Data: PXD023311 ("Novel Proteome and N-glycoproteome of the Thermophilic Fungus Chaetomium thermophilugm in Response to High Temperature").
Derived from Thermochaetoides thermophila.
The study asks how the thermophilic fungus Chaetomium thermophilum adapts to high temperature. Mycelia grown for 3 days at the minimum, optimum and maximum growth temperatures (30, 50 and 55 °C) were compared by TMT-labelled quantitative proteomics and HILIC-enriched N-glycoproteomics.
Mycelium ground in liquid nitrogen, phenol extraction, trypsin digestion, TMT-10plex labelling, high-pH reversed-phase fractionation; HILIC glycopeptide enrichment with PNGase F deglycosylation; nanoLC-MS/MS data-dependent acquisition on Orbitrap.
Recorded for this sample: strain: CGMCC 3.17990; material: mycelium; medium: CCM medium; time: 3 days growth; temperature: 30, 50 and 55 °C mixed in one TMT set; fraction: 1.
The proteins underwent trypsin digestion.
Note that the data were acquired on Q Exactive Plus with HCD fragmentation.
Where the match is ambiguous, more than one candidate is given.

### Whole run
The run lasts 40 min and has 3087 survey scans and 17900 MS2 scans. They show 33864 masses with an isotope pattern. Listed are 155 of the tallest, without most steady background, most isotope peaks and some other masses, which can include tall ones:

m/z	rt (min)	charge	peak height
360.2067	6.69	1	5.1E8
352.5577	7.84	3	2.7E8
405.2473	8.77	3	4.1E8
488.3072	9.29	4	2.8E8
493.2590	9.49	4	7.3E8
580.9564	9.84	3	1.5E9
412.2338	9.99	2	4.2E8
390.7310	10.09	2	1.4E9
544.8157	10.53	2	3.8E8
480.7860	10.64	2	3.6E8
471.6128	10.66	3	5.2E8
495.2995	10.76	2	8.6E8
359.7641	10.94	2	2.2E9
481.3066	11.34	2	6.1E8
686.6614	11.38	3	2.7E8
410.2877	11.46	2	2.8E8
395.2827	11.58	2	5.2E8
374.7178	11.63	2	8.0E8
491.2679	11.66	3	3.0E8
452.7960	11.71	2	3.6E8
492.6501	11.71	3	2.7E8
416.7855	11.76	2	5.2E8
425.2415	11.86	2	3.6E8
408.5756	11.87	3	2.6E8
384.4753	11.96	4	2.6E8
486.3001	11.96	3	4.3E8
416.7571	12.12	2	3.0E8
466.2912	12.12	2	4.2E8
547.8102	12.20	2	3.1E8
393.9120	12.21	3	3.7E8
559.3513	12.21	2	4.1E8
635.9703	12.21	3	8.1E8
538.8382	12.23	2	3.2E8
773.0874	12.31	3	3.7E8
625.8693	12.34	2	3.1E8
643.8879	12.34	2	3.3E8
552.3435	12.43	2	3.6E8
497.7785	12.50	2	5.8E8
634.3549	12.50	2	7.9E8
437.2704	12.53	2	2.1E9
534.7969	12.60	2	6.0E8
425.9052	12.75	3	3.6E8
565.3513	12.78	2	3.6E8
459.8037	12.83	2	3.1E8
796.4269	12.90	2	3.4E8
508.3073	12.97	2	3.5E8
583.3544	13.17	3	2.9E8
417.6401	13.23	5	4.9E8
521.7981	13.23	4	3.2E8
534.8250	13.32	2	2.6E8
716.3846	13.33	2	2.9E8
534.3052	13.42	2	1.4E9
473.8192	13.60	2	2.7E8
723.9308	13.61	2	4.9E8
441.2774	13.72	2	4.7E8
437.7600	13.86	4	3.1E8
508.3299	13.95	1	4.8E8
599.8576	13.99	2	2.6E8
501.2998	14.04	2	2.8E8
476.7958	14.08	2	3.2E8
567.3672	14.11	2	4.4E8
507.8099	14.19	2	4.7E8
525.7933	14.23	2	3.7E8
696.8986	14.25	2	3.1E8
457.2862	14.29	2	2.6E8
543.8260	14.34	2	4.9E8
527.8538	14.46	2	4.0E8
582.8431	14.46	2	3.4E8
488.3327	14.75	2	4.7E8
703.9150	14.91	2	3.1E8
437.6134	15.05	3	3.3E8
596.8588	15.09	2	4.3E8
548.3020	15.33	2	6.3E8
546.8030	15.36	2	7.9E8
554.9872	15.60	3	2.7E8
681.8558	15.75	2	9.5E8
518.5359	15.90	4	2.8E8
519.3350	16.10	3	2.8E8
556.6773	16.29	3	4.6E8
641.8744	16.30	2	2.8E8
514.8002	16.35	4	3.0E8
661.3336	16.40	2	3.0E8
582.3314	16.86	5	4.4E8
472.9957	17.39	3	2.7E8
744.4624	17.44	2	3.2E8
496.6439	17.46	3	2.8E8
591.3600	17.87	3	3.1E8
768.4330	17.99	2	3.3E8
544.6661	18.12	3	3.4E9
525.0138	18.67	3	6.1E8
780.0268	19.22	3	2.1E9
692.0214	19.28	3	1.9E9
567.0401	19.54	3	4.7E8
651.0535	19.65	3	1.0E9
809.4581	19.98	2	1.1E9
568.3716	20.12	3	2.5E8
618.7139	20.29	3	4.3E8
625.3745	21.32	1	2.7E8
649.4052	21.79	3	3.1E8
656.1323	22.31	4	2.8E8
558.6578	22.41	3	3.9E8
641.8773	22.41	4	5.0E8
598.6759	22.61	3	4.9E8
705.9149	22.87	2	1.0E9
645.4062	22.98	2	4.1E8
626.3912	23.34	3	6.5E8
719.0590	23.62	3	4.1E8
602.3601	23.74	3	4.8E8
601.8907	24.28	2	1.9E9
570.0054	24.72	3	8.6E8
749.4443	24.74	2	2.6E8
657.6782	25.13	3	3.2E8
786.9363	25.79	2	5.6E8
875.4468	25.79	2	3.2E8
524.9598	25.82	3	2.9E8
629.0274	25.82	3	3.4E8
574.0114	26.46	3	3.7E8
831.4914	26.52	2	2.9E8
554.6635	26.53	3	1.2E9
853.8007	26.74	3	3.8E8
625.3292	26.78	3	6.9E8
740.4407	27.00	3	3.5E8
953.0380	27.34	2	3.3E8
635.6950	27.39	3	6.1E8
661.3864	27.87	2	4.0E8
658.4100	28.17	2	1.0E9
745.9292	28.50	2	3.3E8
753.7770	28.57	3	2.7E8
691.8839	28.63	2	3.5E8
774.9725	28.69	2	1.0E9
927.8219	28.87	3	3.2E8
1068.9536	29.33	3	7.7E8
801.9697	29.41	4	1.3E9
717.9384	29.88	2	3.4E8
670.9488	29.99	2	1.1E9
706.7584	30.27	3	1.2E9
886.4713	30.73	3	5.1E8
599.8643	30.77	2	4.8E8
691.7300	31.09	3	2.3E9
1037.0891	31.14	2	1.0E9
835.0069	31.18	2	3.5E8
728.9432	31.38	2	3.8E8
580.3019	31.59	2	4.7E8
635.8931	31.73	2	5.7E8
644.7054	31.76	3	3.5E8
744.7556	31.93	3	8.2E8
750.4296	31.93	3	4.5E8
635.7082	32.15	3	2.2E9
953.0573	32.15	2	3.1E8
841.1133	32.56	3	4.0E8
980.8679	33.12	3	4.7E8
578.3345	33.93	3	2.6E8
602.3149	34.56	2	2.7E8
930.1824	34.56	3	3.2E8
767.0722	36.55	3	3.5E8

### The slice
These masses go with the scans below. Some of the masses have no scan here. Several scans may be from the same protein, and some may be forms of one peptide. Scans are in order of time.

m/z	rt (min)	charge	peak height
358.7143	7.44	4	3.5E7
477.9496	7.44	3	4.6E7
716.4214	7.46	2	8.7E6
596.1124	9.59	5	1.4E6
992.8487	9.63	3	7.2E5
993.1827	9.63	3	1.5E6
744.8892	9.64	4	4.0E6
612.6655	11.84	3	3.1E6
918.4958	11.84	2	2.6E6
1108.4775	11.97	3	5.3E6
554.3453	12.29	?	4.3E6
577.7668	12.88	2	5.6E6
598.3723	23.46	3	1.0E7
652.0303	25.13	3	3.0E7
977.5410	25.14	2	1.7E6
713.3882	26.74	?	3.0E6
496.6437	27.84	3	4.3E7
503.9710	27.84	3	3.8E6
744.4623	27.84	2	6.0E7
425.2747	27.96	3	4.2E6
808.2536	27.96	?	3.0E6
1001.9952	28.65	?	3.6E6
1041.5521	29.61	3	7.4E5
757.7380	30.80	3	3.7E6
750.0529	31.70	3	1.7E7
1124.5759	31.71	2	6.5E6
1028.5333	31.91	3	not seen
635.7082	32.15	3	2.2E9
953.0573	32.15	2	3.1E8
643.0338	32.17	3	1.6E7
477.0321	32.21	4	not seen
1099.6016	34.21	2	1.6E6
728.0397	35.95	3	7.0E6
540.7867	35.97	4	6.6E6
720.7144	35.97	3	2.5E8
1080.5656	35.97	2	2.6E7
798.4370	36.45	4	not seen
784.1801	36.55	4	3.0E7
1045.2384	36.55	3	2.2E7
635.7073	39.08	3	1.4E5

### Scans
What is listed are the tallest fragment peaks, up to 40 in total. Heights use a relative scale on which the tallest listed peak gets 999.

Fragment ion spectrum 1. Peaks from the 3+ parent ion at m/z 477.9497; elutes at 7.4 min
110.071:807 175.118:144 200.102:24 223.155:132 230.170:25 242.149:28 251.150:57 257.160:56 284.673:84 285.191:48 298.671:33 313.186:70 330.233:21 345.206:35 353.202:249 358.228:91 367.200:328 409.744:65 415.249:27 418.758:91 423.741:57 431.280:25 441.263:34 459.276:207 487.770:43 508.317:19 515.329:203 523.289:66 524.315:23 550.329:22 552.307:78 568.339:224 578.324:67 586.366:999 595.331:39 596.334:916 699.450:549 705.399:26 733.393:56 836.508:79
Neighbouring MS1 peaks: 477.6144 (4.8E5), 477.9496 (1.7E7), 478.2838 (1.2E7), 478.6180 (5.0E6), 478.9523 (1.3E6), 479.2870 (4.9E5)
Annotated peaks: 175.118: y1, 515.329: y5, 586.366: y6, 699.450: y7, 836.508: y8, 418.758: y8^2+, 358.228: b1, 459.276: b2, 596.334: b3, 298.671: b3^2+, 733.393: b4, 367.200: b4^2+, 423.741: b5^2+, 487.770: b7^2+, 523.289: b8^2+, 257.160: y2-NH3, 441.263: b2-H2O, 578.324: b3-H2O, 330.233: a1, 431.280: a2, 568.339: a3, 705.399: a4, 200.102: internal AGA, 223.155: internal HI-CO, 242.149: internal IAG, 251.150: internal HI, 313.186: internal IAGA, 110.071: imm(H), 230.170: cleaved tag
Interpretation: [+229.1629]-QTHHIAGAIVR, confident
Source protein: argininosuccinate lyase (CTHT_0047460, G0S9W9, Chaetomium thermophilum)

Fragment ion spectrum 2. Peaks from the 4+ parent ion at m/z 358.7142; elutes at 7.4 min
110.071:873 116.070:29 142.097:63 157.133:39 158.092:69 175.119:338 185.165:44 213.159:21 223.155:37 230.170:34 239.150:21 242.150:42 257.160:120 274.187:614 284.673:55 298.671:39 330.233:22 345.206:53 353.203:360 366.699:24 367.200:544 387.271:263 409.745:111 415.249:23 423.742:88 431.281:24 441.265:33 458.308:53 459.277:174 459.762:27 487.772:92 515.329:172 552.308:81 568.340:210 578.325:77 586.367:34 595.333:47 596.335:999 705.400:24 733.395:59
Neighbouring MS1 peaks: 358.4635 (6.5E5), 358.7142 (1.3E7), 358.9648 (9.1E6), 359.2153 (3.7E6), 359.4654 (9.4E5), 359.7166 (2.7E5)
The same neutral mass as scan 1, at another charge and at about the same time. Shared peaks include that scan's b3^2+, b4, b4^2+, b5^2+, b7^2+, y1, y5 and y6.
Annotated peaks: 175.119: y1, 274.187: y2, 387.271: y3, 458.308: y4, 515.329: y5, 586.367: y6, 459.277: b2, 596.335: b3, 298.671: b3^2+, 733.395: b4, 367.200: b4^2+, 423.742: b5^2+, 487.772: b7^2+, 158.092: y1-NH3, 257.160: y2-NH3, 441.265: b2-H2O, 578.325: b3-H2O, 330.233: a1, 431.281: a2, 568.340: a3, 705.400: a4, 185.165: internal IV-CO, 213.159: internal IV, 242.150: internal IAG, 110.071: imm(H), 230.170: cleaved tag
Interpretation: [+229.1629]-QTHHIAGAIVR, confident
Source protein: argininosuccinate lyase (CTHT_0047460, G0S9W9, Chaetomium thermophilum)

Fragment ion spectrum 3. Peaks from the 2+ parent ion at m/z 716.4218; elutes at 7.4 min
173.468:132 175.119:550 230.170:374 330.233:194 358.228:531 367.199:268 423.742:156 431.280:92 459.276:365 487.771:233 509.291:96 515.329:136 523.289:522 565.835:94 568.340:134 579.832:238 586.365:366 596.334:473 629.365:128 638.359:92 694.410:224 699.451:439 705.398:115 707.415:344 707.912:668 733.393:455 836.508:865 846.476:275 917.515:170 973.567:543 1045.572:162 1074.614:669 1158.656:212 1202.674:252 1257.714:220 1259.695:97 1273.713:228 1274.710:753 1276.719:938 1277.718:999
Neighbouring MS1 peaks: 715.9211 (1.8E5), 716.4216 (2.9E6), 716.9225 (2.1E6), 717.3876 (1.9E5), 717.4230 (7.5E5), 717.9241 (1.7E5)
Same neutral mass as scan 2, at another charge and at about the same time. Shared peaks include scan 2's b2, b3, b4, b5^2+, b7^2+, y1, y5 and y6.
Annotated peaks: 175.119: y1, 515.329: y5, 586.365: y6, 699.451: y7, 836.508: y8, 973.567: y9, 1074.614: y10, 358.228: b1, 459.276: b2, 596.334: b3, 733.393: b4, 846.476: b5, 423.742: b5^2+, 917.515: b6, 487.771: b7^2+, 1045.572: b8, 523.289: b8^2+, 1158.656: b9, 579.832: b9^2+, 1257.714: b10, 629.365: b10^2+, 330.233: a1, 431.280: a2, 568.340: a3, 705.398: a4, 707.415: parent-H2O^2+, 707.912: parent-NH3^2+, 230.170: cleaved tag
Interpretation: [+229.1629]-QTHHIAGAIVR, confident
Source protein: argininosuccinate lyase (CTHT_0047460, G0S9W9, Chaetomium thermophilum)

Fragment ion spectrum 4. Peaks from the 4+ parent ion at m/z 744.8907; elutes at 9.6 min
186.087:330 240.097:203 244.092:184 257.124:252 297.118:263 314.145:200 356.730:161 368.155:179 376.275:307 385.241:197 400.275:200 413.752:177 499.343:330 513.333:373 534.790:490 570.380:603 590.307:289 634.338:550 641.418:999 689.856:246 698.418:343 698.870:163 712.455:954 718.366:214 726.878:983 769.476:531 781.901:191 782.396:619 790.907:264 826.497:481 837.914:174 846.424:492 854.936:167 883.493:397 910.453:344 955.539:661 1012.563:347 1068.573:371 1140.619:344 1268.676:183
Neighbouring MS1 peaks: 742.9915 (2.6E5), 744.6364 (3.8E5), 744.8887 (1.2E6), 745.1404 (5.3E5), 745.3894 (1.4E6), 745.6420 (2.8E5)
Annotated peaks: 376.275: y1, 513.333: y2, 698.418: y4, 883.493: y6, 1068.573: y8, 534.790: y8^2+, 634.338: y10^2+, 726.878: y12^2+, 790.907: y13^2+, 854.936: y14^2+, 400.275: b2, 499.343: b3, 570.380: b4, 641.418: b5, 712.455: b6, 769.476: b7, 826.497: b8, 955.539: b9, 1012.563: b10, 1140.619: b11, 1268.676: b12, 590.307: y9-NH3^2+, 689.856: y11-NH3^2+, 718.366: y12-NH3^2+, 782.396: y13-NH3^2+, 846.424: y14-NH3^2+, 910.453: y15-NH3^2+, 186.087: internal GQ, 244.092: internal GGE, 257.124: internal QQ, 314.145: internal GQQ
Interpretation: [+229.1629]-AVVAAAGGEGQQQQGQAQGQGQGQHK[+229.1629], confident
Source protein: RRM domain-containing protein (CTHT_0002050, G0RZ83, Chaetomium thermophilum)

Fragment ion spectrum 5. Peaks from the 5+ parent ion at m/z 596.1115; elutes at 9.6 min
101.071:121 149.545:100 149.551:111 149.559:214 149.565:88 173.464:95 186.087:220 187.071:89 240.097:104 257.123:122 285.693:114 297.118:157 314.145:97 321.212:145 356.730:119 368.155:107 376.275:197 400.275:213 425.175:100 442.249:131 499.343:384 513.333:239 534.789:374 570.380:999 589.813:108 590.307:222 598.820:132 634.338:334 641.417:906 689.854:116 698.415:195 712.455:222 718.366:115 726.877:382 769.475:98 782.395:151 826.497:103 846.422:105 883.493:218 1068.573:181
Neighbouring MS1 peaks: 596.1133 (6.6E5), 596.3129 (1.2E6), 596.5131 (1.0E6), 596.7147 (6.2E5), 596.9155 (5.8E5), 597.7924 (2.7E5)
Same neutral mass as scan 4, at another charge and at about the same time. The peaks in common include scan 4's y1, y2, y4, y6, y8, y8^2+, y10^2+ and y12^2+.
Annotated peaks: 376.275: y1, 513.333: y2, 698.415: y4, 883.493: y6, 442.249: y6^2+, 1068.573: y8, 534.789: y8^2+, 598.820: y9^2+, 634.338: y10^2+, 726.877: y12^2+, 400.275: b2, 499.343: b3, 570.380: b4, 641.417: b5, 712.455: b6, 769.475: b7, 826.497: b8, 590.307: y9-NH3^2+, 689.854: y11-NH3^2+, 718.366: y12-NH3^2+, 782.395: y13-NH3^2+, 846.422: y14-NH3^2+, 186.087: internal GQ, 187.071: internal GE, 257.123: internal QQ, 314.145: internal GQQ, 101.071: imm(Q)
Interpretation: [+229.1629]-AVVAAAGGEGQQQQGQAQGQGQGQHK[+229.1629], confident
Source protein: RRM domain-containing protein (CTHT_0002050, G0RZ83, Chaetomium thermophilum)

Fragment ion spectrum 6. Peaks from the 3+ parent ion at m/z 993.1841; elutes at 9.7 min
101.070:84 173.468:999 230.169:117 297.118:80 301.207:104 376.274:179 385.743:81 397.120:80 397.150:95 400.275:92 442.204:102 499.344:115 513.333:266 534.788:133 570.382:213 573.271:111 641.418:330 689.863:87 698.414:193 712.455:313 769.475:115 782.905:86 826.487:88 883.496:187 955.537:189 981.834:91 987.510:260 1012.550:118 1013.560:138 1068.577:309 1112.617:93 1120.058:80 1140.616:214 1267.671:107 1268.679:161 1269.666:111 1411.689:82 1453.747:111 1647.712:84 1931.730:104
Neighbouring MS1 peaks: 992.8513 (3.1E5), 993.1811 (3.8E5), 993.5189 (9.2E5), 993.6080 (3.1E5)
Annotated peaks: 376.274: y1, 513.333: y2, 698.414: y4, 883.496: y6, 1068.577: y8, 534.788: y8^2+, 1267.671: y10, 301.207: b1, 400.275: b2, 499.344: b3, 570.382: b4, 641.418: b5, 712.455: b6, 769.475: b7, 826.487: b8, 955.537: b9, 1012.550: b10, 1140.616: b11, 1268.679: b12, 689.863: y11-NH3^2+, 442.204: internal GQQQ, 101.070: imm(Q), 230.169: cleaved tag, 1013.560: b10 iso1
Interpretation: [+229.1629]-AVVAAAGGEGQQQQGQAQGQGQGQHK[+229.1629] selected as M+1, probable
Source protein: RRM domain-containing protein (CTHT_0002050, G0RZ83, Chaetomium thermophilum)

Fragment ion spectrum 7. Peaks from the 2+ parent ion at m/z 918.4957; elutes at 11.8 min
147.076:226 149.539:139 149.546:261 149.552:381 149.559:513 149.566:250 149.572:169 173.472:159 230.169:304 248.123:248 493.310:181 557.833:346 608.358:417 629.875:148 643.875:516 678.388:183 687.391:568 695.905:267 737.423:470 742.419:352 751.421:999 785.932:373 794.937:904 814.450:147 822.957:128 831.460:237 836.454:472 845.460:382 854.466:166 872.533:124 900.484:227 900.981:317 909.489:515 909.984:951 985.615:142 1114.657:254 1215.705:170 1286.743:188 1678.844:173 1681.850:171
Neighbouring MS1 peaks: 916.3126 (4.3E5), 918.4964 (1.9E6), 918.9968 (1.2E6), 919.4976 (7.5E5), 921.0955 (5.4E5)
Annotated peaks: 147.076: y1, 248.123: y2, 872.533: b4, 985.615: b5, 1114.657: b6, 557.833: b6^2+, 1215.705: b7, 608.358: b7^2+, 1286.743: b8, 643.875: b8^2+, 687.391: b9^2+, 751.421: b10^2+, 794.937: b11^2+, 845.460: b12^2+, 678.388: b9-H2O^2+, 742.419: b10-H2O^2+, 785.932: b11-H2O^2+, 836.454: b12-H2O^2+, 909.489: parent-H2O^2+, 909.984: parent-NH3^2+, 230.169: cleaved tag
Interpretation: [+229.1629]-GNNK[+229.1629]LETASQSTQ, confident
Source protein: Iron-sulfur cluster assembly protein (CTHT_0047420, G0S9W5, Chaetomium thermophilum)

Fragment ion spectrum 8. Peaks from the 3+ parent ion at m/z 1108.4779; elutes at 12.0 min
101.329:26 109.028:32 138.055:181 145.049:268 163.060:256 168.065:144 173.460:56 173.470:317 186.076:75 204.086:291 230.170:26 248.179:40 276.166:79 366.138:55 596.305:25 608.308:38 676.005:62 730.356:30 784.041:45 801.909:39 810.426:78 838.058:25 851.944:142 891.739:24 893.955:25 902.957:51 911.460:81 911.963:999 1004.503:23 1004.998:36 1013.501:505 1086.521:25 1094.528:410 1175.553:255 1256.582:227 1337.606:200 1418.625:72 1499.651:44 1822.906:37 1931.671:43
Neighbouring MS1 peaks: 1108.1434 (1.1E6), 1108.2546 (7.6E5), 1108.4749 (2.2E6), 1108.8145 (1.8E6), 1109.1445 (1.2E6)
Annotated peaks: none made
Interpretation: not identified

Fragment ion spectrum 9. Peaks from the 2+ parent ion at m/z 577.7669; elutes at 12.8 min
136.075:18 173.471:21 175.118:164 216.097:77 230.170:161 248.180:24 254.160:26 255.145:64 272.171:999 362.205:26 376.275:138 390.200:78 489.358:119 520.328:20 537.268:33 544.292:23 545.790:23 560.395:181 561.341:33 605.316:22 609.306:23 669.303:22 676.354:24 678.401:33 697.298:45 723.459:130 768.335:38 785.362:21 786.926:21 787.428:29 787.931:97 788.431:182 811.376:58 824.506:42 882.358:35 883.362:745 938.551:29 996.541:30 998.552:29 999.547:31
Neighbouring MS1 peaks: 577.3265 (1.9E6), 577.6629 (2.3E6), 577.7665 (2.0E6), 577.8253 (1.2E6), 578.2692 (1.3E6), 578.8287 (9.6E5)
Annotated peaks: 175.118: y1, 272.171: y2, 390.200: b1, 537.268: b2, 697.298: b3, 768.335: b4, 883.362: b5, 254.160: y2-H2O, 255.145: y2-NH3, 362.205: a1, 669.303: a3, 230.170: cleaved tag
Interpretation: [+229.1629]-C[+57.0215]FC[+57.0215]ADPR, probable
Source protein: Integral membrane protein (CTHT_0056060, G0SC61, Chaetomium thermophilum)

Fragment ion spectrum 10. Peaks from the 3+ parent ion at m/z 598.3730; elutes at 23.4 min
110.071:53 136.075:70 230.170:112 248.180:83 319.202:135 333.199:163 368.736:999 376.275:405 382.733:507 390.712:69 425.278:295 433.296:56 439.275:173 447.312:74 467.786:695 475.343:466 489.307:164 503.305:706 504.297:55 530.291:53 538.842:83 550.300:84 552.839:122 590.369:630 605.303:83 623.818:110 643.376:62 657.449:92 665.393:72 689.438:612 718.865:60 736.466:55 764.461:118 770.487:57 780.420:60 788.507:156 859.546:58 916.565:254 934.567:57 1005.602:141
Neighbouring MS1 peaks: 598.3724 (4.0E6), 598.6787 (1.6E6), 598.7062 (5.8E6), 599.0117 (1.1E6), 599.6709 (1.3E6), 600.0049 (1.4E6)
Annotated peaks: 376.275: y1, 475.343: y2, 590.369: y3, 689.438: y4, 788.507: y5, 859.546: y6, 916.565: y7, 665.393: b3, 333.199: b3^2+, 764.461: b4, 382.733: b4^2+, 439.275: b5^2+, 934.567: b6, 467.786: b6^2+, 1005.602: b7, 503.305: b7^2+, 552.839: b8^2+, 736.466: a4, 110.071: imm(H), 230.170: cleaved tag
Interpretation: [+229.1629]-IH[+57.0215]QVIGAVVDVK[+229.1629], likely
Source protein: ATP synthase subunit beta (CTHT_0006240, G0RYC9, Chaetomium thermophilum), if the peptide is right

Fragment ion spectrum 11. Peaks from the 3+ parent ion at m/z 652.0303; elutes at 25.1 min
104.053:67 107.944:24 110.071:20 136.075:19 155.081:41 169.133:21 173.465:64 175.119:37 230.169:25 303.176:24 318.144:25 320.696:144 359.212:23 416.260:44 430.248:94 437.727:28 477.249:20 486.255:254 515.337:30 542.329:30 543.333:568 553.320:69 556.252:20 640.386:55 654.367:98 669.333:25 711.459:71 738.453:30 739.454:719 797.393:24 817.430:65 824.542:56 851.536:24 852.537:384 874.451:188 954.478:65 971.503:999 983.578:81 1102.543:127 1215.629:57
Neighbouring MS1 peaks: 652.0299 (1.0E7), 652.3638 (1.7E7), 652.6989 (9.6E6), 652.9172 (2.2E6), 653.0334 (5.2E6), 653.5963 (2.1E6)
Annotated peaks: 175.119: y1, 303.176: y2, 416.260: y3, 553.320: y4, 654.367: y5, 817.430: y6, 874.451: y7, 437.727: y7^2+, 971.503: y8, 486.255: y8^2+, 1102.543: y9, 1215.629: y10, 359.212: b1, 430.248: b2, 543.333: b3, 640.386: b4, 739.454: b5, 852.537: b6, 983.578: b7, 954.478: y8-NH3, 477.249: y8-H2O^2+, 515.337: a3, 711.459: a5, 824.542: a6, 155.081: internal PG, 318.144: internal PGY, 556.252: internal PGYTH, 669.333: internal PGYTHL, 104.053: imm(M), 110.071: imm(H), 136.075: imm(Y), 230.169: cleaved tag
Interpretation: [+229.1629]-EALPVLMPGYTHLQR, confident
Source protein: argininosuccinate lyase (CTHT_0047460, G0S9W9, Chaetomium thermophilum)

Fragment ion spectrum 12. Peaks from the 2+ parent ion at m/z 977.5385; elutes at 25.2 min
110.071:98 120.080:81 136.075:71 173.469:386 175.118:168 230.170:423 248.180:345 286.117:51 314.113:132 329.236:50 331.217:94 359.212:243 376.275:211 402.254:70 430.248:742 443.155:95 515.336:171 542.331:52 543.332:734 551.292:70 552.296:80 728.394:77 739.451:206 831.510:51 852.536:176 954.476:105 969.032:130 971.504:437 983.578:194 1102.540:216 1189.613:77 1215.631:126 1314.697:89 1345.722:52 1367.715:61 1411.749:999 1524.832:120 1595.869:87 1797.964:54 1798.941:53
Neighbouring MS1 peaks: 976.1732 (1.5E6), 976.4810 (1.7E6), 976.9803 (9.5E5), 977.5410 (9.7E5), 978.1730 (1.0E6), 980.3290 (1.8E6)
Same neutral mass as scan 11, in a different charge state and at about the same time. Shared peaks include that scan's b3, b5, b6, b7, y1, y8, y9 and y10.
Annotated peaks: 175.118: y1, 971.504: y8, 1102.540: y9, 1215.631: y10, 1314.697: y11, 1411.749: y12, 1524.832: y13, 1595.869: y14, 359.212: b1, 430.248: b2, 543.332: b3, 739.451: b5, 852.536: b6, 983.578: b7, 954.476: y8-NH3, 331.217: a1, 402.254: a2, 515.336: a3, 969.032: parent-NH3^2+, 110.071: imm(H), 136.075: imm(Y), 230.170: cleaved tag
Interpretation: [+229.1629]-EALPVLMPGYTHLQR, confident
Source protein: argininosuccinate lyase (CTHT_0047460, G0S9W9, Chaetomium thermophilum)

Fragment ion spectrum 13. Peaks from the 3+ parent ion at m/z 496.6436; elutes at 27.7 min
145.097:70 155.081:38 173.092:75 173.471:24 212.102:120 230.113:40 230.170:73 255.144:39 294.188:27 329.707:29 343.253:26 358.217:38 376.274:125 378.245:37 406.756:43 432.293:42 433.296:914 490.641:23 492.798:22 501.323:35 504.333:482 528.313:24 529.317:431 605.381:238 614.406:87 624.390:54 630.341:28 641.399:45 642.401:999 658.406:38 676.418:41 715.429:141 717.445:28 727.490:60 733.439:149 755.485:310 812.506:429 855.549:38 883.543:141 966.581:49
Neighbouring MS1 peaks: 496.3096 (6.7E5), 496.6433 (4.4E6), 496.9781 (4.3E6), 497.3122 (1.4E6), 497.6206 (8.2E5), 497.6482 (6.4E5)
Annotated peaks: 376.274: y1, 433.296: y2, 504.333: y3, 605.381: y4, 676.418: y5, 733.439: y6, 343.253: b1, 529.317: b3, 642.401: b4, 755.485: b5, 812.506: b6, 883.543: b7, 294.188: y4-H2O^2+, 658.406: y5-H2O, 329.707: y5-H2O^2+, 715.429: y6-H2O, 358.217: y6-H2O^2+, 624.390: b4-H2O, 966.581: b8-H2O, 501.323: a3, 614.406: a4, 727.490: a5, 855.549: a7, 490.641: parent-H2O^3+, 145.097: internal AT-CO, 155.081: internal AT-H2O, 173.092: internal AT, 212.102: internal GAT-H2O, 230.113: internal GAT, 230.170: cleaved tag
Interpretation: [+229.1629]-LGELIGATAGK[+229.1629], confident
Source protein: argininosuccinate lyase (CTHT_0047460, G0S9W9, Chaetomium thermophilum)

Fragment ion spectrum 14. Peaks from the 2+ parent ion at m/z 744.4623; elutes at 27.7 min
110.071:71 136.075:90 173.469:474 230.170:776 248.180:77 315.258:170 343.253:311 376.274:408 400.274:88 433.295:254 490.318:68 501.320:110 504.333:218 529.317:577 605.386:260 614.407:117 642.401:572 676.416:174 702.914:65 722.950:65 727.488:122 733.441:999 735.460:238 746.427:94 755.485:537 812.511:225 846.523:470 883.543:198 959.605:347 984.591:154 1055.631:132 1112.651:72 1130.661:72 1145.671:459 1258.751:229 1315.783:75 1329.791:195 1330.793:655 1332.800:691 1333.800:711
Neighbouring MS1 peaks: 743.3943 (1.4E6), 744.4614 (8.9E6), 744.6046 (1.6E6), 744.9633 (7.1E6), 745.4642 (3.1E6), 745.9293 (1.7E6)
Same neutral mass as scan 13, at another charge and at about the same time. The peaks in common include that scan's b6, b7, y1, y2, y3, y4, y5 and y6.
Annotated peaks: 376.274: y1, 433.295: y2, 504.333: y3, 605.386: y4, 676.416: y5, 733.441: y6, 846.523: y7, 959.605: y8, 1145.671: y10, 343.253: b1, 400.274: b2, 529.317: b3, 642.401: b4, 755.485: b5, 812.511: b6, 883.543: b7, 984.591: b8, 1055.631: b9, 1112.651: b10, 315.258: a1, 501.320: a3, 614.407: a4, 727.488: a5, 735.460: parent-H2O^2+, 230.170: cleaved tag
Interpretation: [+229.1629]-LGELIGATAGK[+229.1629], confident
Source protein: argininosuccinate lyase (CTHT_0047460, G0S9W9, Chaetomium thermophilum)

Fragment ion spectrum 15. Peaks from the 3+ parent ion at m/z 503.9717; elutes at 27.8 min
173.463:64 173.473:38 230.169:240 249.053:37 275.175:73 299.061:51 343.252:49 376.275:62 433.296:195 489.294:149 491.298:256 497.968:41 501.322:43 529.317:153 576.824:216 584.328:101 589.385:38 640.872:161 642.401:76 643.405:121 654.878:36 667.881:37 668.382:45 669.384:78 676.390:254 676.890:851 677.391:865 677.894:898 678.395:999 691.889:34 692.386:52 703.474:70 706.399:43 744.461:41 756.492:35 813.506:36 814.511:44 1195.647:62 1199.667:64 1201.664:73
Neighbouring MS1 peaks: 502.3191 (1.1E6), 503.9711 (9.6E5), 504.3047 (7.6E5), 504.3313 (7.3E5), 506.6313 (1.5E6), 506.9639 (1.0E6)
Annotated peaks: none made
Interpretation: unidentified

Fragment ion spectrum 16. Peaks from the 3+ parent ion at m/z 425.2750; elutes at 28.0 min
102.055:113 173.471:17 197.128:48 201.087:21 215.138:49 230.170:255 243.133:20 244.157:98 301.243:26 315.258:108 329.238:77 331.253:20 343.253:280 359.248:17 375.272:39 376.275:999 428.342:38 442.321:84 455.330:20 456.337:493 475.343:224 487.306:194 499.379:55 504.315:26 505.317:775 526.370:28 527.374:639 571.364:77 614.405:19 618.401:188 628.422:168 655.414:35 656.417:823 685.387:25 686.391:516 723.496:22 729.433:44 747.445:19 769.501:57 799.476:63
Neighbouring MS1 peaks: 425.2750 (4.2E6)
Annotated peaks: 376.275: y1, 505.317: y2, 618.401: y3, 747.445: y4, 343.253: b1, 456.337: b2, 527.374: b3, 656.417: b4, 769.501: b5, 359.248: y1-NH3, 487.306: y2-H2O, 244.157: y2-H2O^2+, 729.433: y4-H2O, 315.258: a1, 428.342: a2, 499.379: a3, 628.422: a4, 201.087: internal AE, 215.138: internal EL-CO, 243.133: internal EL, 102.055: imm(E), 230.170: cleaved tag
Interpretation: [+229.1629]-ILAELEK[+229.1629], possible; [+229.1629]-LLAEIEK[+229.1629], unlikely; [+229.1629]-LLAELEK[+229.1629], unlikely
Source protein: ATP synthase subunit beta (CTHT_0006240, G0RYC9, Chaetomium thermophilum)

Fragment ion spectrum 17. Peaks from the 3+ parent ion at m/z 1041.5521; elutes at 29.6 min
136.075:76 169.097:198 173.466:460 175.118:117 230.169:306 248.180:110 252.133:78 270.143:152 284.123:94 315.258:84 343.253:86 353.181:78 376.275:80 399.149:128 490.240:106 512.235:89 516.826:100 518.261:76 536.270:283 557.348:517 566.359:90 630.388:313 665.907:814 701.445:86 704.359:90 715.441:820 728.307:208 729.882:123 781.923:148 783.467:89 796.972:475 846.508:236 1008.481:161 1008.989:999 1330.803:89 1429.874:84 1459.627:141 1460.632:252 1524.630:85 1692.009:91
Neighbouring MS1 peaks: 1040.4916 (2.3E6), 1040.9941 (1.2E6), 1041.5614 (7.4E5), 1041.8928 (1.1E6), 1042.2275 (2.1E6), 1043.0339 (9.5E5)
Annotated peaks: 536.270: y5, 704.359: y7, 516.826: b6^2+, 566.359: b7^2+, 630.388: b8^2+, 1330.803: b9, 665.907: b9^2+, 1429.874: b10, 715.441: b10^2+, 796.972: b11^2+, 1692.009: b12, 846.508: b12^2+, 518.261: y5-H2O, 557.348: b7-H2O^2+, 169.097: internal PA, 252.133: internal PAT-H2O, 270.143: internal PAT, 284.123: internal PAD, 399.149: internal PADD, 512.235: internal PADDL, 136.075: imm(Y), 230.169: cleaved tag
Interpretation: [+229.1629]-K[+229.1629]GSITSVQAVYVPADDLTDPAPATTF, probable
Source protein: ATP synthase subunit beta (CTHT_0006240, G0RYC9, Chaetomium thermophilum)

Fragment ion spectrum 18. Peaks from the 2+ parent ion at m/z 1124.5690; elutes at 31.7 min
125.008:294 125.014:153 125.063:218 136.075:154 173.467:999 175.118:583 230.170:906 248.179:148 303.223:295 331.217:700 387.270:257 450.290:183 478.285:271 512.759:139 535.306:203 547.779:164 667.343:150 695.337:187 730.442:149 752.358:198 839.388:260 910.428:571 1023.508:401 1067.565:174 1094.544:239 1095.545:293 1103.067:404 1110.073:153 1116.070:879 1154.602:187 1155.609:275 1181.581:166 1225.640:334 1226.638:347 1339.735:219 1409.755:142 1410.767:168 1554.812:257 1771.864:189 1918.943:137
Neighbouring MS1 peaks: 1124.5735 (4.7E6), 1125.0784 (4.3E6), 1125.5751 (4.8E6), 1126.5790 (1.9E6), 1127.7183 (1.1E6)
Annotated peaks: 175.118: y1, 387.270: y3, 730.442: y6, 1067.565: y9, 1154.602: y10, 1225.640: y11, 1409.755: y13, 331.217: b1, 478.285: b2, 535.306: b3, 695.337: b4, 752.358: b5, 839.388: b6, 910.428: b7, 1023.508: b8, 1094.544: b9, 1181.581: b10, 303.223: a1, 450.290: a2, 667.343: a4, 1116.070: parent-NH3^2+, 136.075: imm(Y), 230.170: cleaved tag, 1095.545: b9 iso1, 1226.638: y11 iso1, 1410.767: y13 iso1
Interpretation: [+229.1629]-TFGC[+57.0215]GSAIASSSYLTELVR, probable
Source protein: Iron-sulfur cluster assembly protein (CTHT_0047420, G0S9W5, Chaetomium thermophilum)

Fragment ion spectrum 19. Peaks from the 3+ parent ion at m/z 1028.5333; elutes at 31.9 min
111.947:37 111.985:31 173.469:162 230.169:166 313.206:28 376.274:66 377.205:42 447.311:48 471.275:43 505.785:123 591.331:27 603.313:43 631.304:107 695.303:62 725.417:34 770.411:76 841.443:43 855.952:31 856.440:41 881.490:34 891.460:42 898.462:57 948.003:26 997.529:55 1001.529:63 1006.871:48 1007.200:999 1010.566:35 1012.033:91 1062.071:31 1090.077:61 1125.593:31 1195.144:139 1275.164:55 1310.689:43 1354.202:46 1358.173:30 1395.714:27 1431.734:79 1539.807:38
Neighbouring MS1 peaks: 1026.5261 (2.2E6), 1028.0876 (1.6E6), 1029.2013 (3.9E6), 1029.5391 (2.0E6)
Annotated peaks: 376.274: y1, 447.311: y2, 725.417: y4, 1010.566: y6, 505.785: y6^2+, 1125.593: y7, 1539.807: y11, 770.411: y11^2+, 891.460: y14^2+, 948.003: y15^2+, 1012.033: y17^2+, 1090.077: y19^2+, 1195.144: y21^2+, 1275.164: y22^2+, 1310.689: y23^2+, 1354.202: y24^2+, 377.205: b1, 695.303: b4, 471.275: b3-CH4SO, 631.304: b4-CH4SO, 841.443: b6-CH4SO, 898.462: b7-CH4SO, 997.529: b8-CH4SO, 1007.200: parent-CH4SO^3+, 230.169: cleaved tag
Interpretation: [+229.1629]-M[+15.9949]SAC[+57.0215]PLGVGALAGNPFGIDREFMAK[+229.1629], confident
Source protein: argininosuccinate lyase (CTHT_0047460, G0S9W9, Chaetomium thermophilum)

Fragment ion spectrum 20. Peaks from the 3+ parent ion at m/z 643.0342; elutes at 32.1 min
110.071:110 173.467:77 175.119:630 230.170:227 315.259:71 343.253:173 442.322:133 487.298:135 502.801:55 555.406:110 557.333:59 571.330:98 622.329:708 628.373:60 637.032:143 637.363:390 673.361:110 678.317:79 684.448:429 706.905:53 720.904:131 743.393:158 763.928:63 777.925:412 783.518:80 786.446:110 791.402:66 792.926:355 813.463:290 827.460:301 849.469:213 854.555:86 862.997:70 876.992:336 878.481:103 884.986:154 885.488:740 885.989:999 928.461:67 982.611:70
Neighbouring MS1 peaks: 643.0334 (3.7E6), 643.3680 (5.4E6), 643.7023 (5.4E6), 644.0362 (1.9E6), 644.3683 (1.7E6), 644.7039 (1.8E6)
Annotated peaks: none made
Interpretation: no peptide assigned

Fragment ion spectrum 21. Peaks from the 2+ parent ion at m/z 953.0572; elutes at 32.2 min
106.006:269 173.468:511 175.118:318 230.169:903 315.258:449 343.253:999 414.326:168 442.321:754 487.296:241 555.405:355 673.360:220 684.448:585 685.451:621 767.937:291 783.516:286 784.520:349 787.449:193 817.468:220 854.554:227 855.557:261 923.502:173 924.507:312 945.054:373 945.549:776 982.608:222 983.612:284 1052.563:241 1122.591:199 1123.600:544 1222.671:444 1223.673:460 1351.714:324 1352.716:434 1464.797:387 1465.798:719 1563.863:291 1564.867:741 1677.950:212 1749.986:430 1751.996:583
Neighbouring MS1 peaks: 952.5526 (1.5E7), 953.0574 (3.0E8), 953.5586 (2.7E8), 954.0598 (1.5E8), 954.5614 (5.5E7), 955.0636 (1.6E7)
Annotated peaks: 175.118: y1, 487.296: y4, 673.360: y6, 923.502: y8, 1122.591: y10, 343.253: b1, 442.321: b2, 555.405: b3, 684.448: b4, 783.516: b5, 854.554: b6, 982.608: b7, 315.258: a1, 414.326: a2, 230.169: cleaved tag
Interpretation: [+229.1629]-LVLEVAQHLGENVVR, confident
Source protein: ATP synthase subunit beta (CTHT_0006240, G0RYC9, Chaetomium thermophilum)

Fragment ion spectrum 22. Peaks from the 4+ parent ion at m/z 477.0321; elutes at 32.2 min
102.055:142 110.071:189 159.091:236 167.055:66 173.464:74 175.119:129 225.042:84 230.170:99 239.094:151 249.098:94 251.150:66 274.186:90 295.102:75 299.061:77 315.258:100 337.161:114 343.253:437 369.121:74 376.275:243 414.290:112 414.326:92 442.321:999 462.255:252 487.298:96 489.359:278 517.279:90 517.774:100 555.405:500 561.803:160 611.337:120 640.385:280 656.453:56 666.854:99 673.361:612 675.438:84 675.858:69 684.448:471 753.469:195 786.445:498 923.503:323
Same neutral mass as scan 21, in a different charge state and at about the same time. Shared peaks include that scan's b1, b2, b3, b4, y1, y4, y6 and y8.
Annotated peaks: 175.119: y1, 274.186: y2, 487.298: y4, 673.361: y6, 786.445: y7, 923.503: y8, 462.255: y8^2+, 561.803: y10^2+, 611.337: y11^2+, 675.858: y12^2+, 343.253: b1, 442.321: b2, 555.405: b3, 684.448: b4, 517.279: y9-H2O^2+, 517.774: y9-NH3^2+, 666.854: y12-H2O^2+, 315.258: a1, 414.326: a2, 656.453: a4, 251.150: internal HL, 337.161: internal AQH, 102.055: imm(E), 110.071: imm(H), 230.170: cleaved tag
Interpretation: [+229.1629]-LVLEVAQHLGENVVR, confident
Source protein: ATP synthase subunit beta (CTHT_0006240, G0RYC9, Chaetomium thermophilum)

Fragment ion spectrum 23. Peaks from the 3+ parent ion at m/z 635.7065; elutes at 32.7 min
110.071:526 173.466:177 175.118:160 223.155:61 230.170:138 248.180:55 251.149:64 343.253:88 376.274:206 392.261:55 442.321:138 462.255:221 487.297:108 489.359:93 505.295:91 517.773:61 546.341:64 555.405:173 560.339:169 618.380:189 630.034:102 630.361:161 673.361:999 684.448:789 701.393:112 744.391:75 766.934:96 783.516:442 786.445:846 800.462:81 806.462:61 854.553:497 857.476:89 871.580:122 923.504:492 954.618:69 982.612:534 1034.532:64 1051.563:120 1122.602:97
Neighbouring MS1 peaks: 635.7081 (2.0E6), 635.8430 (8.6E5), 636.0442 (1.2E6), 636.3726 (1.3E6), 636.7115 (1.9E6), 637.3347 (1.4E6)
Same neutral mass as scan 22, in a different charge state and at about the same time. Recurring here: scan 22's b3, b4, y1, y4, y6, y7, y8 and y8^2+.
Annotated peaks: 175.118: y1, 487.297: y4, 673.361: y6, 786.445: y7, 923.504: y8, 462.255: y8^2+, 1051.563: y9, 1122.602: y10, 343.253: b1, 442.321: b2, 555.405: b3, 684.448: b4, 783.516: b5, 854.553: b6, 982.612: b7, 560.339: b8^2+, 766.934: b12^2+, 1034.532: y9-NH3, 517.773: y9-NH3^2+, 701.393: b11-NH3^2+, 954.618: a7, 630.034: parent-NH3^3+, 223.155: internal HL-CO, 251.149: internal HL, 110.071: imm(H), 230.170: cleaved tag
Interpretation: [+229.1629]-LVLEVAQHLGENVVR, confident
Source protein: ATP synthase subunit beta (CTHT_0006240, G0RYC9, Chaetomium thermophilum)

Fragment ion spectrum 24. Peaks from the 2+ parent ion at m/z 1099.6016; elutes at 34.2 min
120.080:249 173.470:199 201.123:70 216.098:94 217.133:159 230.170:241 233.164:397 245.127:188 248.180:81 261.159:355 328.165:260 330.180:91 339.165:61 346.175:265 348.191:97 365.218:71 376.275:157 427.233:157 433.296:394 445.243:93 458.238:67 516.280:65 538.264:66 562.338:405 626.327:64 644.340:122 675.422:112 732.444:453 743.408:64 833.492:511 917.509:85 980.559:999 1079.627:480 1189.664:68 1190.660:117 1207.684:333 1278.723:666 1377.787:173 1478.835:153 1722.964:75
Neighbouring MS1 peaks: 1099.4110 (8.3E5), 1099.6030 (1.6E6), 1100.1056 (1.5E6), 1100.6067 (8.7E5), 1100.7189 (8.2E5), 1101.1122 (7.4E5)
Annotated peaks: 376.275: y1, 433.296: y2, 562.338: y3, 675.422: y4, 732.444: y5, 833.492: y6, 980.559: y7, 1079.627: y8, 1207.684: y9, 1278.723: y10, 1377.787: y11, 1478.835: y12, 1722.964: y14, 261.159: b2, 348.191: b3, 1189.664: y9-H2O, 1190.660: y9-NH3, 330.180: b3-H2O, 458.238: b4-H2O, 233.164: a2, 201.123: internal LS, 216.098: internal SQ, 217.133: internal PF-CO, 245.127: internal PF, 328.165: internal PFT-H2O, 346.175: internal PFT, 445.243: internal PFTV, 516.280: internal PFTVA, 644.340: internal PFTVAQ, 120.080: imm(F), 230.170: cleaved tag
Interpretation: FLSQPFTVAQVFTGIEGK[+229.1629], confident
Source protein: ATP synthase subunit beta (CTHT_0006240, G0RYC9, Chaetomium thermophilum)

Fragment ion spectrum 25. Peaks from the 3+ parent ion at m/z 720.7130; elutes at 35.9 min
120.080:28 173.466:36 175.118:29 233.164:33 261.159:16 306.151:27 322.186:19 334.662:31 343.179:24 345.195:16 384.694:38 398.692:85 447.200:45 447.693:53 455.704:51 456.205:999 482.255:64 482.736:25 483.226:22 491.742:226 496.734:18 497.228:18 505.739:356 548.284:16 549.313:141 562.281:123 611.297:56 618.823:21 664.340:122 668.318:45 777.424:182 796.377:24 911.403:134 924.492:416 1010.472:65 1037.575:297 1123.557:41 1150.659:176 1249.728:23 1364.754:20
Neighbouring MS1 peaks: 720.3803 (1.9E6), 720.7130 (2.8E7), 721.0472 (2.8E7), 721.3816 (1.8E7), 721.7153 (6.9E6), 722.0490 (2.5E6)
Annotated peaks: 175.118: y1, 322.186: y2, 549.313: y4, 664.340: y5, 777.424: y6, 924.492: y7, 1037.575: y8, 1150.659: y9, 1249.728: y10, 1364.754: y11, 345.195: b1, 482.255: b2, 611.297: b3, 306.151: b3^2+, 668.318: b4, 334.662: b4^2+, 796.377: b5, 398.692: b5^2+, 911.403: b6, 456.205: b6^2+, 1010.472: b7, 505.739: b7^2+, 1123.557: b8, 562.281: b8^2+, 618.823: b9^2+, 447.200: b6-H2O^2+, 447.693: b6-NH3^2+, 496.734: b7-H2O^2+, 497.228: b7-NH3^2+, 233.164: internal LF-CO, 261.159: internal LF, 120.080: imm(F)
Interpretation: [+229.1629]-DHEGQDVLLFIDNIFR, confident
Source protein: ATP synthase subunit beta (CTHT_0006240, G0RYC9, Chaetomium thermophilum)

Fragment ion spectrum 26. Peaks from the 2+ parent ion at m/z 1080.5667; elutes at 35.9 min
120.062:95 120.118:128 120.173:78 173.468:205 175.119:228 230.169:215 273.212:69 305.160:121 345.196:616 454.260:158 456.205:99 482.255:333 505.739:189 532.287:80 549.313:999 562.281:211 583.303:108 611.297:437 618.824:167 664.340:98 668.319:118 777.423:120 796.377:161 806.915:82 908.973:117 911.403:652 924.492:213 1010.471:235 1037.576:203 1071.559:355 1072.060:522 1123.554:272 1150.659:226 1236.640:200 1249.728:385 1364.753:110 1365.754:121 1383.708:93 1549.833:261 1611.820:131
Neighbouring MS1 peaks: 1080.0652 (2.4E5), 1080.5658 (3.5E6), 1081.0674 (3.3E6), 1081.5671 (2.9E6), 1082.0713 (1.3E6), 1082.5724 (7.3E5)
Same neutral mass as scan 25, in a different charge state and at about the same time. Shared peaks include scan 25's y4, y5, y6, y7, y8, y9, y10 and y11.
Annotated peaks: 175.119: y1, 549.313: y4, 664.340: y5, 777.423: y6, 924.492: y7, 1037.576: y8, 1150.659: y9, 1249.728: y10, 1364.753: y11, 1549.833: y13, 345.196: b1, 482.255: b2, 611.297: b3, 668.319: b4, 796.377: b5, 911.403: b6, 1010.471: b7, 1123.554: b8, 562.281: b8^2+, 1236.640: b9, 618.824: b9^2+, 1383.708: b10, 1611.820: b12, 305.160: y2-NH3, 532.287: y4-NH3, 454.260: a2, 583.303: a3, 1071.559: parent-H2O^2+, 1072.060: parent-NH3^2+, 230.169: cleaved tag, 1365.754: y11 iso1
Interpretation: [+229.1629]-DHEGQDVLLFIDNIFR, confident
Source protein: ATP synthase subunit beta (CTHT_0006240, G0RYC9, Chaetomium thermophilum)

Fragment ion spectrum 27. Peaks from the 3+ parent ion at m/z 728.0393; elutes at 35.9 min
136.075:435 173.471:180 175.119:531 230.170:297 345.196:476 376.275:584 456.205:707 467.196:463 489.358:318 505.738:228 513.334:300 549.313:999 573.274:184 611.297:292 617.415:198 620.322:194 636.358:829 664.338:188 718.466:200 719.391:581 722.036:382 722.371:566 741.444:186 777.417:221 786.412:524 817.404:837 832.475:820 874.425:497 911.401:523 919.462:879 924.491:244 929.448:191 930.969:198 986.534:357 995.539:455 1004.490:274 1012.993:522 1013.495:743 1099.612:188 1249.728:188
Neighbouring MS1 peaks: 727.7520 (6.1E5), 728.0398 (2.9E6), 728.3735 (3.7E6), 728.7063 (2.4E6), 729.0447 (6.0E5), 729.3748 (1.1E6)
Annotated peaks: none made
Interpretation: none found

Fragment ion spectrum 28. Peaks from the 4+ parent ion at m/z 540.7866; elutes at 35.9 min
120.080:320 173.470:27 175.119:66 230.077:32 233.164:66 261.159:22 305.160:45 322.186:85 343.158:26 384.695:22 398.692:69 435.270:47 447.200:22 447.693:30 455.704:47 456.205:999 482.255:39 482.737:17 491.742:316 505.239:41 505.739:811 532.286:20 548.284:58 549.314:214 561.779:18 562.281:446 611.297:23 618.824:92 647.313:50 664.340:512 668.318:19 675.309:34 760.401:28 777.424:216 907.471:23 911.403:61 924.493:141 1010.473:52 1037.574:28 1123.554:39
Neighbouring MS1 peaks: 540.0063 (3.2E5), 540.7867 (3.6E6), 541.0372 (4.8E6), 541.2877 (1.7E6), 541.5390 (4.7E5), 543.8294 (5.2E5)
Same neutral mass as scan 25, in a different charge state and at about the same time. The peaks in common include that scan's b9^2+, y1, y2, y4, y5, y6, y7 and y8.
Annotated peaks: 175.119: y1, 322.186: y2, 435.270: y3, 549.314: y4, 664.340: y5, 777.424: y6, 924.493: y7, 1037.574: y8, 482.255: b2, 611.297: b3, 668.318: b4, 398.692: b5^2+, 911.403: b6, 456.205: b6^2+, 1010.473: b7, 505.739: b7^2+, 1123.554: b8, 562.281: b8^2+, 618.824: b9^2+, 305.160: y2-NH3, 532.286: y4-NH3, 647.313: y5-NH3, 760.401: y6-NH3, 907.471: y7-NH3, 447.200: b6-H2O^2+, 447.693: b6-NH3^2+, 230.077: internal DN, 233.164: internal LF-CO, 261.159: internal LF, 343.158: internal QDV, 120.080: imm(F)
Interpretation: [+229.1629]-DHEGQDVLLFIDNIFR, confident
Source protein: ATP synthase subunit beta (CTHT_0006240, G0RYC9, Chaetomium thermophilum)

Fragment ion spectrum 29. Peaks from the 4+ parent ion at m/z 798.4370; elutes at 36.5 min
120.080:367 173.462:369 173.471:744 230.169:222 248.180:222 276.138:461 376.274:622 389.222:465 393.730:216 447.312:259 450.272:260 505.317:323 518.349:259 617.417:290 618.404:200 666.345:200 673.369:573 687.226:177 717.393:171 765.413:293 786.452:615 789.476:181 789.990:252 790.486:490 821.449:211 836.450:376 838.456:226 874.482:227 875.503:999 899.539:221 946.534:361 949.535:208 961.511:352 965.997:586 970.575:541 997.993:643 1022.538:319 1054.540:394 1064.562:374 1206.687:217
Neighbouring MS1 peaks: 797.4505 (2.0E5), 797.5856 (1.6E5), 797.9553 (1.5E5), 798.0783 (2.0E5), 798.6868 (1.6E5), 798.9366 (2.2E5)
Annotated peaks: 717.393: y10^2+, 838.456: y12^2+, 997.993: y15^2+, 1054.540: y16^2+, 673.369: b4, 786.452: b5, 899.539: b6, 970.575: b7, 765.413: y11-NH3^2+, 965.997: y15-CH4SO^2+, 1022.538: y16-CH4SO^2+, 230.169: cleaved tag
Interpretation: [+229.1629]-SLQDIIAILGM[+15.9949]DELSEAD[+57.0215]K[+229.1629]LTVER, unlikely; [+229.1629]-SLQDIIAILGM[+15.9949]DELSEADK[+229.1629]LTVE[+57.0215]R, unlikely; [+229.1629]-SLQDIIAILGM[+15.9949]DELSE[+57.0215]ADK[+229.1629]LTVER, unlikely
Source protein: ATP synthase subunit beta (CTHT_0006240, G0RYC9, Chaetomium thermophilum), if the peptide is right

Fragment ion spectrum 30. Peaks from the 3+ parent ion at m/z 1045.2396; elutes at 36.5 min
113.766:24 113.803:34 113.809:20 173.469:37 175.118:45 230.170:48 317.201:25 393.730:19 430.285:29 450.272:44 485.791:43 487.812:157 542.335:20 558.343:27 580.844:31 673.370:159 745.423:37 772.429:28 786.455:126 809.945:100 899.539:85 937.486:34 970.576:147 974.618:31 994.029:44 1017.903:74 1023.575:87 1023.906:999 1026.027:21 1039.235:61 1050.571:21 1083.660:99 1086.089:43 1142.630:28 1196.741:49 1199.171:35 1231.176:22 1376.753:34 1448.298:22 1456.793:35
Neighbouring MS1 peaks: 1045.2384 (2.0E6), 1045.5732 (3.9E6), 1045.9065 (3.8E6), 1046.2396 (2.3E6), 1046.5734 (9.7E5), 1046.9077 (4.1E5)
Annotated peaks: 175.118: y1, 974.618: y6, 487.812: y6^2+, 580.844: y8^2+, 1376.753: y10, 745.423: y11^2+, 809.945: y12^2+, 1026.027: y16^2+, 1231.176: y20^2+, 317.201: b1, 430.285: b2, 558.343: b3, 673.370: b4, 786.455: b5, 899.539: b6, 970.576: b7, 1083.660: b8, 1196.741: b9, 994.029: y16-CH4SO^2+, 1199.171: y20-CH4SO^2+, 1023.906: parent-CH4SO^3+, 1039.235: parent-H2O^3+, 230.170: cleaved tag
Interpretation: [+229.1629]-SLQDIIAILGM[+15.9949]DELSEADK[+229.1629]LTVER, confident
Source protein: ATP synthase subunit beta (CTHT_0006240, G0RYC9, Chaetomium thermophilum)

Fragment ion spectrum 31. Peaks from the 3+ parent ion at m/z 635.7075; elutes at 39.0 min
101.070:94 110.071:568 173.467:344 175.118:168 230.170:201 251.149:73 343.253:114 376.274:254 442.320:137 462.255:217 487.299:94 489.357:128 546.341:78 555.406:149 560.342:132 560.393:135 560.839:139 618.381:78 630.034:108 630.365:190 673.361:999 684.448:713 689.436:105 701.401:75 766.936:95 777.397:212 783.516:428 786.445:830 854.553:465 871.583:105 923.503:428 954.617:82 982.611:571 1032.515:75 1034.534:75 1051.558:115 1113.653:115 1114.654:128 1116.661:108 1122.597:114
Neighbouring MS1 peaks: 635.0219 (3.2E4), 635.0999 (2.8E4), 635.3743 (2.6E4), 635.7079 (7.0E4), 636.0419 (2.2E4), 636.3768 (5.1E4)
The same neutral mass as scan 21, at another charge, but 7 min later. Shared peaks include that scan's b5, b6, b7, y1, y4, y6, y8 and y10.
Annotated peaks: 175.118: y1, 487.299: y4, 673.361: y6, 786.445: y7, 923.503: y8, 462.255: y8^2+, 1051.558: y9, 1122.597: y10, 343.253: b1, 442.320: b2, 555.406: b3, 684.448: b4, 783.516: b5, 854.553: b6, 982.611: b7, 560.342: b8^2+, 766.936: b12^2+, 1034.534: y9-NH3, 701.401: b11-NH3^2+, 954.617: a7, 630.034: parent-NH3^3+, 251.149: internal HL, 101.070: imm(Q), 110.071: imm(H), 230.170: cleaved tag, 630.365: parent-NH3^3+ iso1
Interpretation: [+229.1629]-LVLEVAQHLGENVVR, confident
Source protein: ATP synthase subunit beta (CTHT_0006240, G0RYC9, Chaetomium thermophilum)

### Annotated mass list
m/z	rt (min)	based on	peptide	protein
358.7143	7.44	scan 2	[+229.1629]-QTHHIAGAIVR	argininosuccinate lyase (G0S9W9)
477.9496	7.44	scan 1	[+229.1629]-QTHHIAGAIVR	argininosuccinate lyase (G0S9W9)
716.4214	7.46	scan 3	[+229.1629]-QTHHIAGAIVR	argininosuccinate lyase (G0S9W9)
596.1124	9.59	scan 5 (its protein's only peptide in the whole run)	[+229.1629]-AVVAAAGGEGQQQQGQAQGQGQGQHK[+229.1629]	RRM domain-containing protein (G0RZ83) (rests on one peptide)
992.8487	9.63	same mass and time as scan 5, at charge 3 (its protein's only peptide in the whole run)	[+229.1629]-AVVAAAGGEGQQQQGQAQGQGQGQHK[+229.1629]	RRM domain-containing protein (G0RZ83) (rests on one peptide)
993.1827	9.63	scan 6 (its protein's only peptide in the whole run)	[+229.1629]-AVVAAAGGEGQQQQGQAQGQGQGQHK[+229.1629] selected as M+1	RRM domain-containing protein (G0RZ83) (rests on one peptide)
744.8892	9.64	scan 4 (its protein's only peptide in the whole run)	[+229.1629]-AVVAAAGGEGQQQQGQAQGQGQGQHK[+229.1629]	RRM domain-containing protein (G0RZ83) (rests on one peptide)
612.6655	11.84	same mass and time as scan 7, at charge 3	[+229.1629]-GNNK[+229.1629]LETASQSTQ	Iron-sulfur cluster assembly protein (G0S9W5)
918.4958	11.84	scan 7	[+229.1629]-GNNK[+229.1629]LETASQSTQ	Iron-sulfur cluster assembly protein (G0S9W5)
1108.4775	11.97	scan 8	unlabelled	-
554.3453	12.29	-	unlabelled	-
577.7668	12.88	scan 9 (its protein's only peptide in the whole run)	[+229.1629]-C[+57.0215]FC[+57.0215]ADPR	Integral membrane protein (G0SC61) (rests on one peptide)
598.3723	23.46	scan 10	[+229.1629]-IH[+57.0215]QVIGAVVDVK[+229.1629] (uncertain)	ATP synthase subunit beta (G0RYC9), if the peptide is right
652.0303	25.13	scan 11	[+229.1629]-EALPVLMPGYTHLQR	argininosuccinate lyase (G0S9W9)
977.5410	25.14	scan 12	[+229.1629]-EALPVLMPGYTHLQR	argininosuccinate lyase (G0S9W9)
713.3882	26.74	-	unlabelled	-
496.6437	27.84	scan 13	[+229.1629]-LGELIGATAGK[+229.1629]	argininosuccinate lyase (G0S9W9)
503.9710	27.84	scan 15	unlabelled	-
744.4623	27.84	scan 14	[+229.1629]-LGELIGATAGK[+229.1629]	argininosuccinate lyase (G0S9W9)
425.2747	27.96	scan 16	[+229.1629]-ILAELEK[+229.1629] (I or L uncertain)	ATP synthase subunit beta (G0RYC9)
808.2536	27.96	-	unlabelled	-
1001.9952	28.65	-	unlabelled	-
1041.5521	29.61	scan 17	[+229.1629]-K[+229.1629]GSITSVQAVYVPADDLTDPAPATTF	ATP synthase subunit beta (G0RYC9)
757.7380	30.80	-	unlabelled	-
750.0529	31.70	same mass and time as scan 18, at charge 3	[+229.1629]-TFGC[+57.0215]GSAIASSSYLTELVR	Iron-sulfur cluster assembly protein (G0S9W5)
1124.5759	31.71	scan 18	[+229.1629]-TFGC[+57.0215]GSAIASSSYLTELVR	Iron-sulfur cluster assembly protein (G0S9W5)
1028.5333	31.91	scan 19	[+229.1629]-M[+15.9949]SAC[+57.0215]PLGVGALAGNPFGIDREFMAK[+229.1629]	argininosuccinate lyase (G0S9W9)
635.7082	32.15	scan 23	[+229.1629]-LVLEVAQHLGENVVR	ATP synthase subunit beta (G0RYC9)
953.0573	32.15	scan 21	[+229.1629]-LVLEVAQHLGENVVR	ATP synthase subunit beta (G0RYC9)
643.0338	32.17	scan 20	unlabelled	-
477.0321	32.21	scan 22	[+229.1629]-LVLEVAQHLGENVVR	ATP synthase subunit beta (G0RYC9)
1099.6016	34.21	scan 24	FLSQPFTVAQVFTGIEGK[+229.1629]	ATP synthase subunit beta (G0RYC9)
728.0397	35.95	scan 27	unlabelled	-
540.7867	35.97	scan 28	[+229.1629]-DHEGQDVLLFIDNIFR	ATP synthase subunit beta (G0RYC9)
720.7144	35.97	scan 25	[+229.1629]-DHEGQDVLLFIDNIFR	ATP synthase subunit beta (G0RYC9)
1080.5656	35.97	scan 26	[+229.1629]-DHEGQDVLLFIDNIFR	ATP synthase subunit beta (G0RYC9)
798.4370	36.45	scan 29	[+229.1629]-SLQDIIAILGM[+15.9949]DELSEAD[+57.0215]K[+229.1629]LTVER (only a guess)	ATP synthase subunit beta (G0RYC9), if the peptide is right
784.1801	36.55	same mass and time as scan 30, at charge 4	[+229.1629]-SLQDIIAILGM[+15.9949]DELSEADK[+229.1629]LTVER	ATP synthase subunit beta (G0RYC9)
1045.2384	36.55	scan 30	[+229.1629]-SLQDIIAILGM[+15.9949]DELSEADK[+229.1629]LTVER	ATP synthase subunit beta (G0RYC9)
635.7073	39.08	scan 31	[+229.1629]-LVLEVAQHLGENVVR	ATP synthase subunit beta (G0RYC9)

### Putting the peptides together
- Scans 1, 2, 3, 11, 12, 13, 14 and 19: 4 peptides of argininosuccinate lyase (CTHT_0047460, G0S9W9, Chaetomium thermophilum). These scans cover residues 103-113, 156-170, 201-225 and 393-403 of its 471 residues.
- Scans 7 and 18: 2 peptides of Iron-sulfur cluster assembly protein (CTHT_0047420, G0S9W5, Chaetomium thermophilum). These scans cover residues 99-117 and 176-188 of its 188 residues.
- Scans 16, 17, 21, 22, 23, 24, 25, 26, 28, 30 and 31: 6 peptides of ATP synthase subunit beta (CTHT_0006240, G0RYC9, Chaetomium thermophilum). These scans cover residues 88-102, 287-302, 343-368, 425-448, 455-472 and 515-521 of its 524 residues. Scans 10 and 29 may belong here too.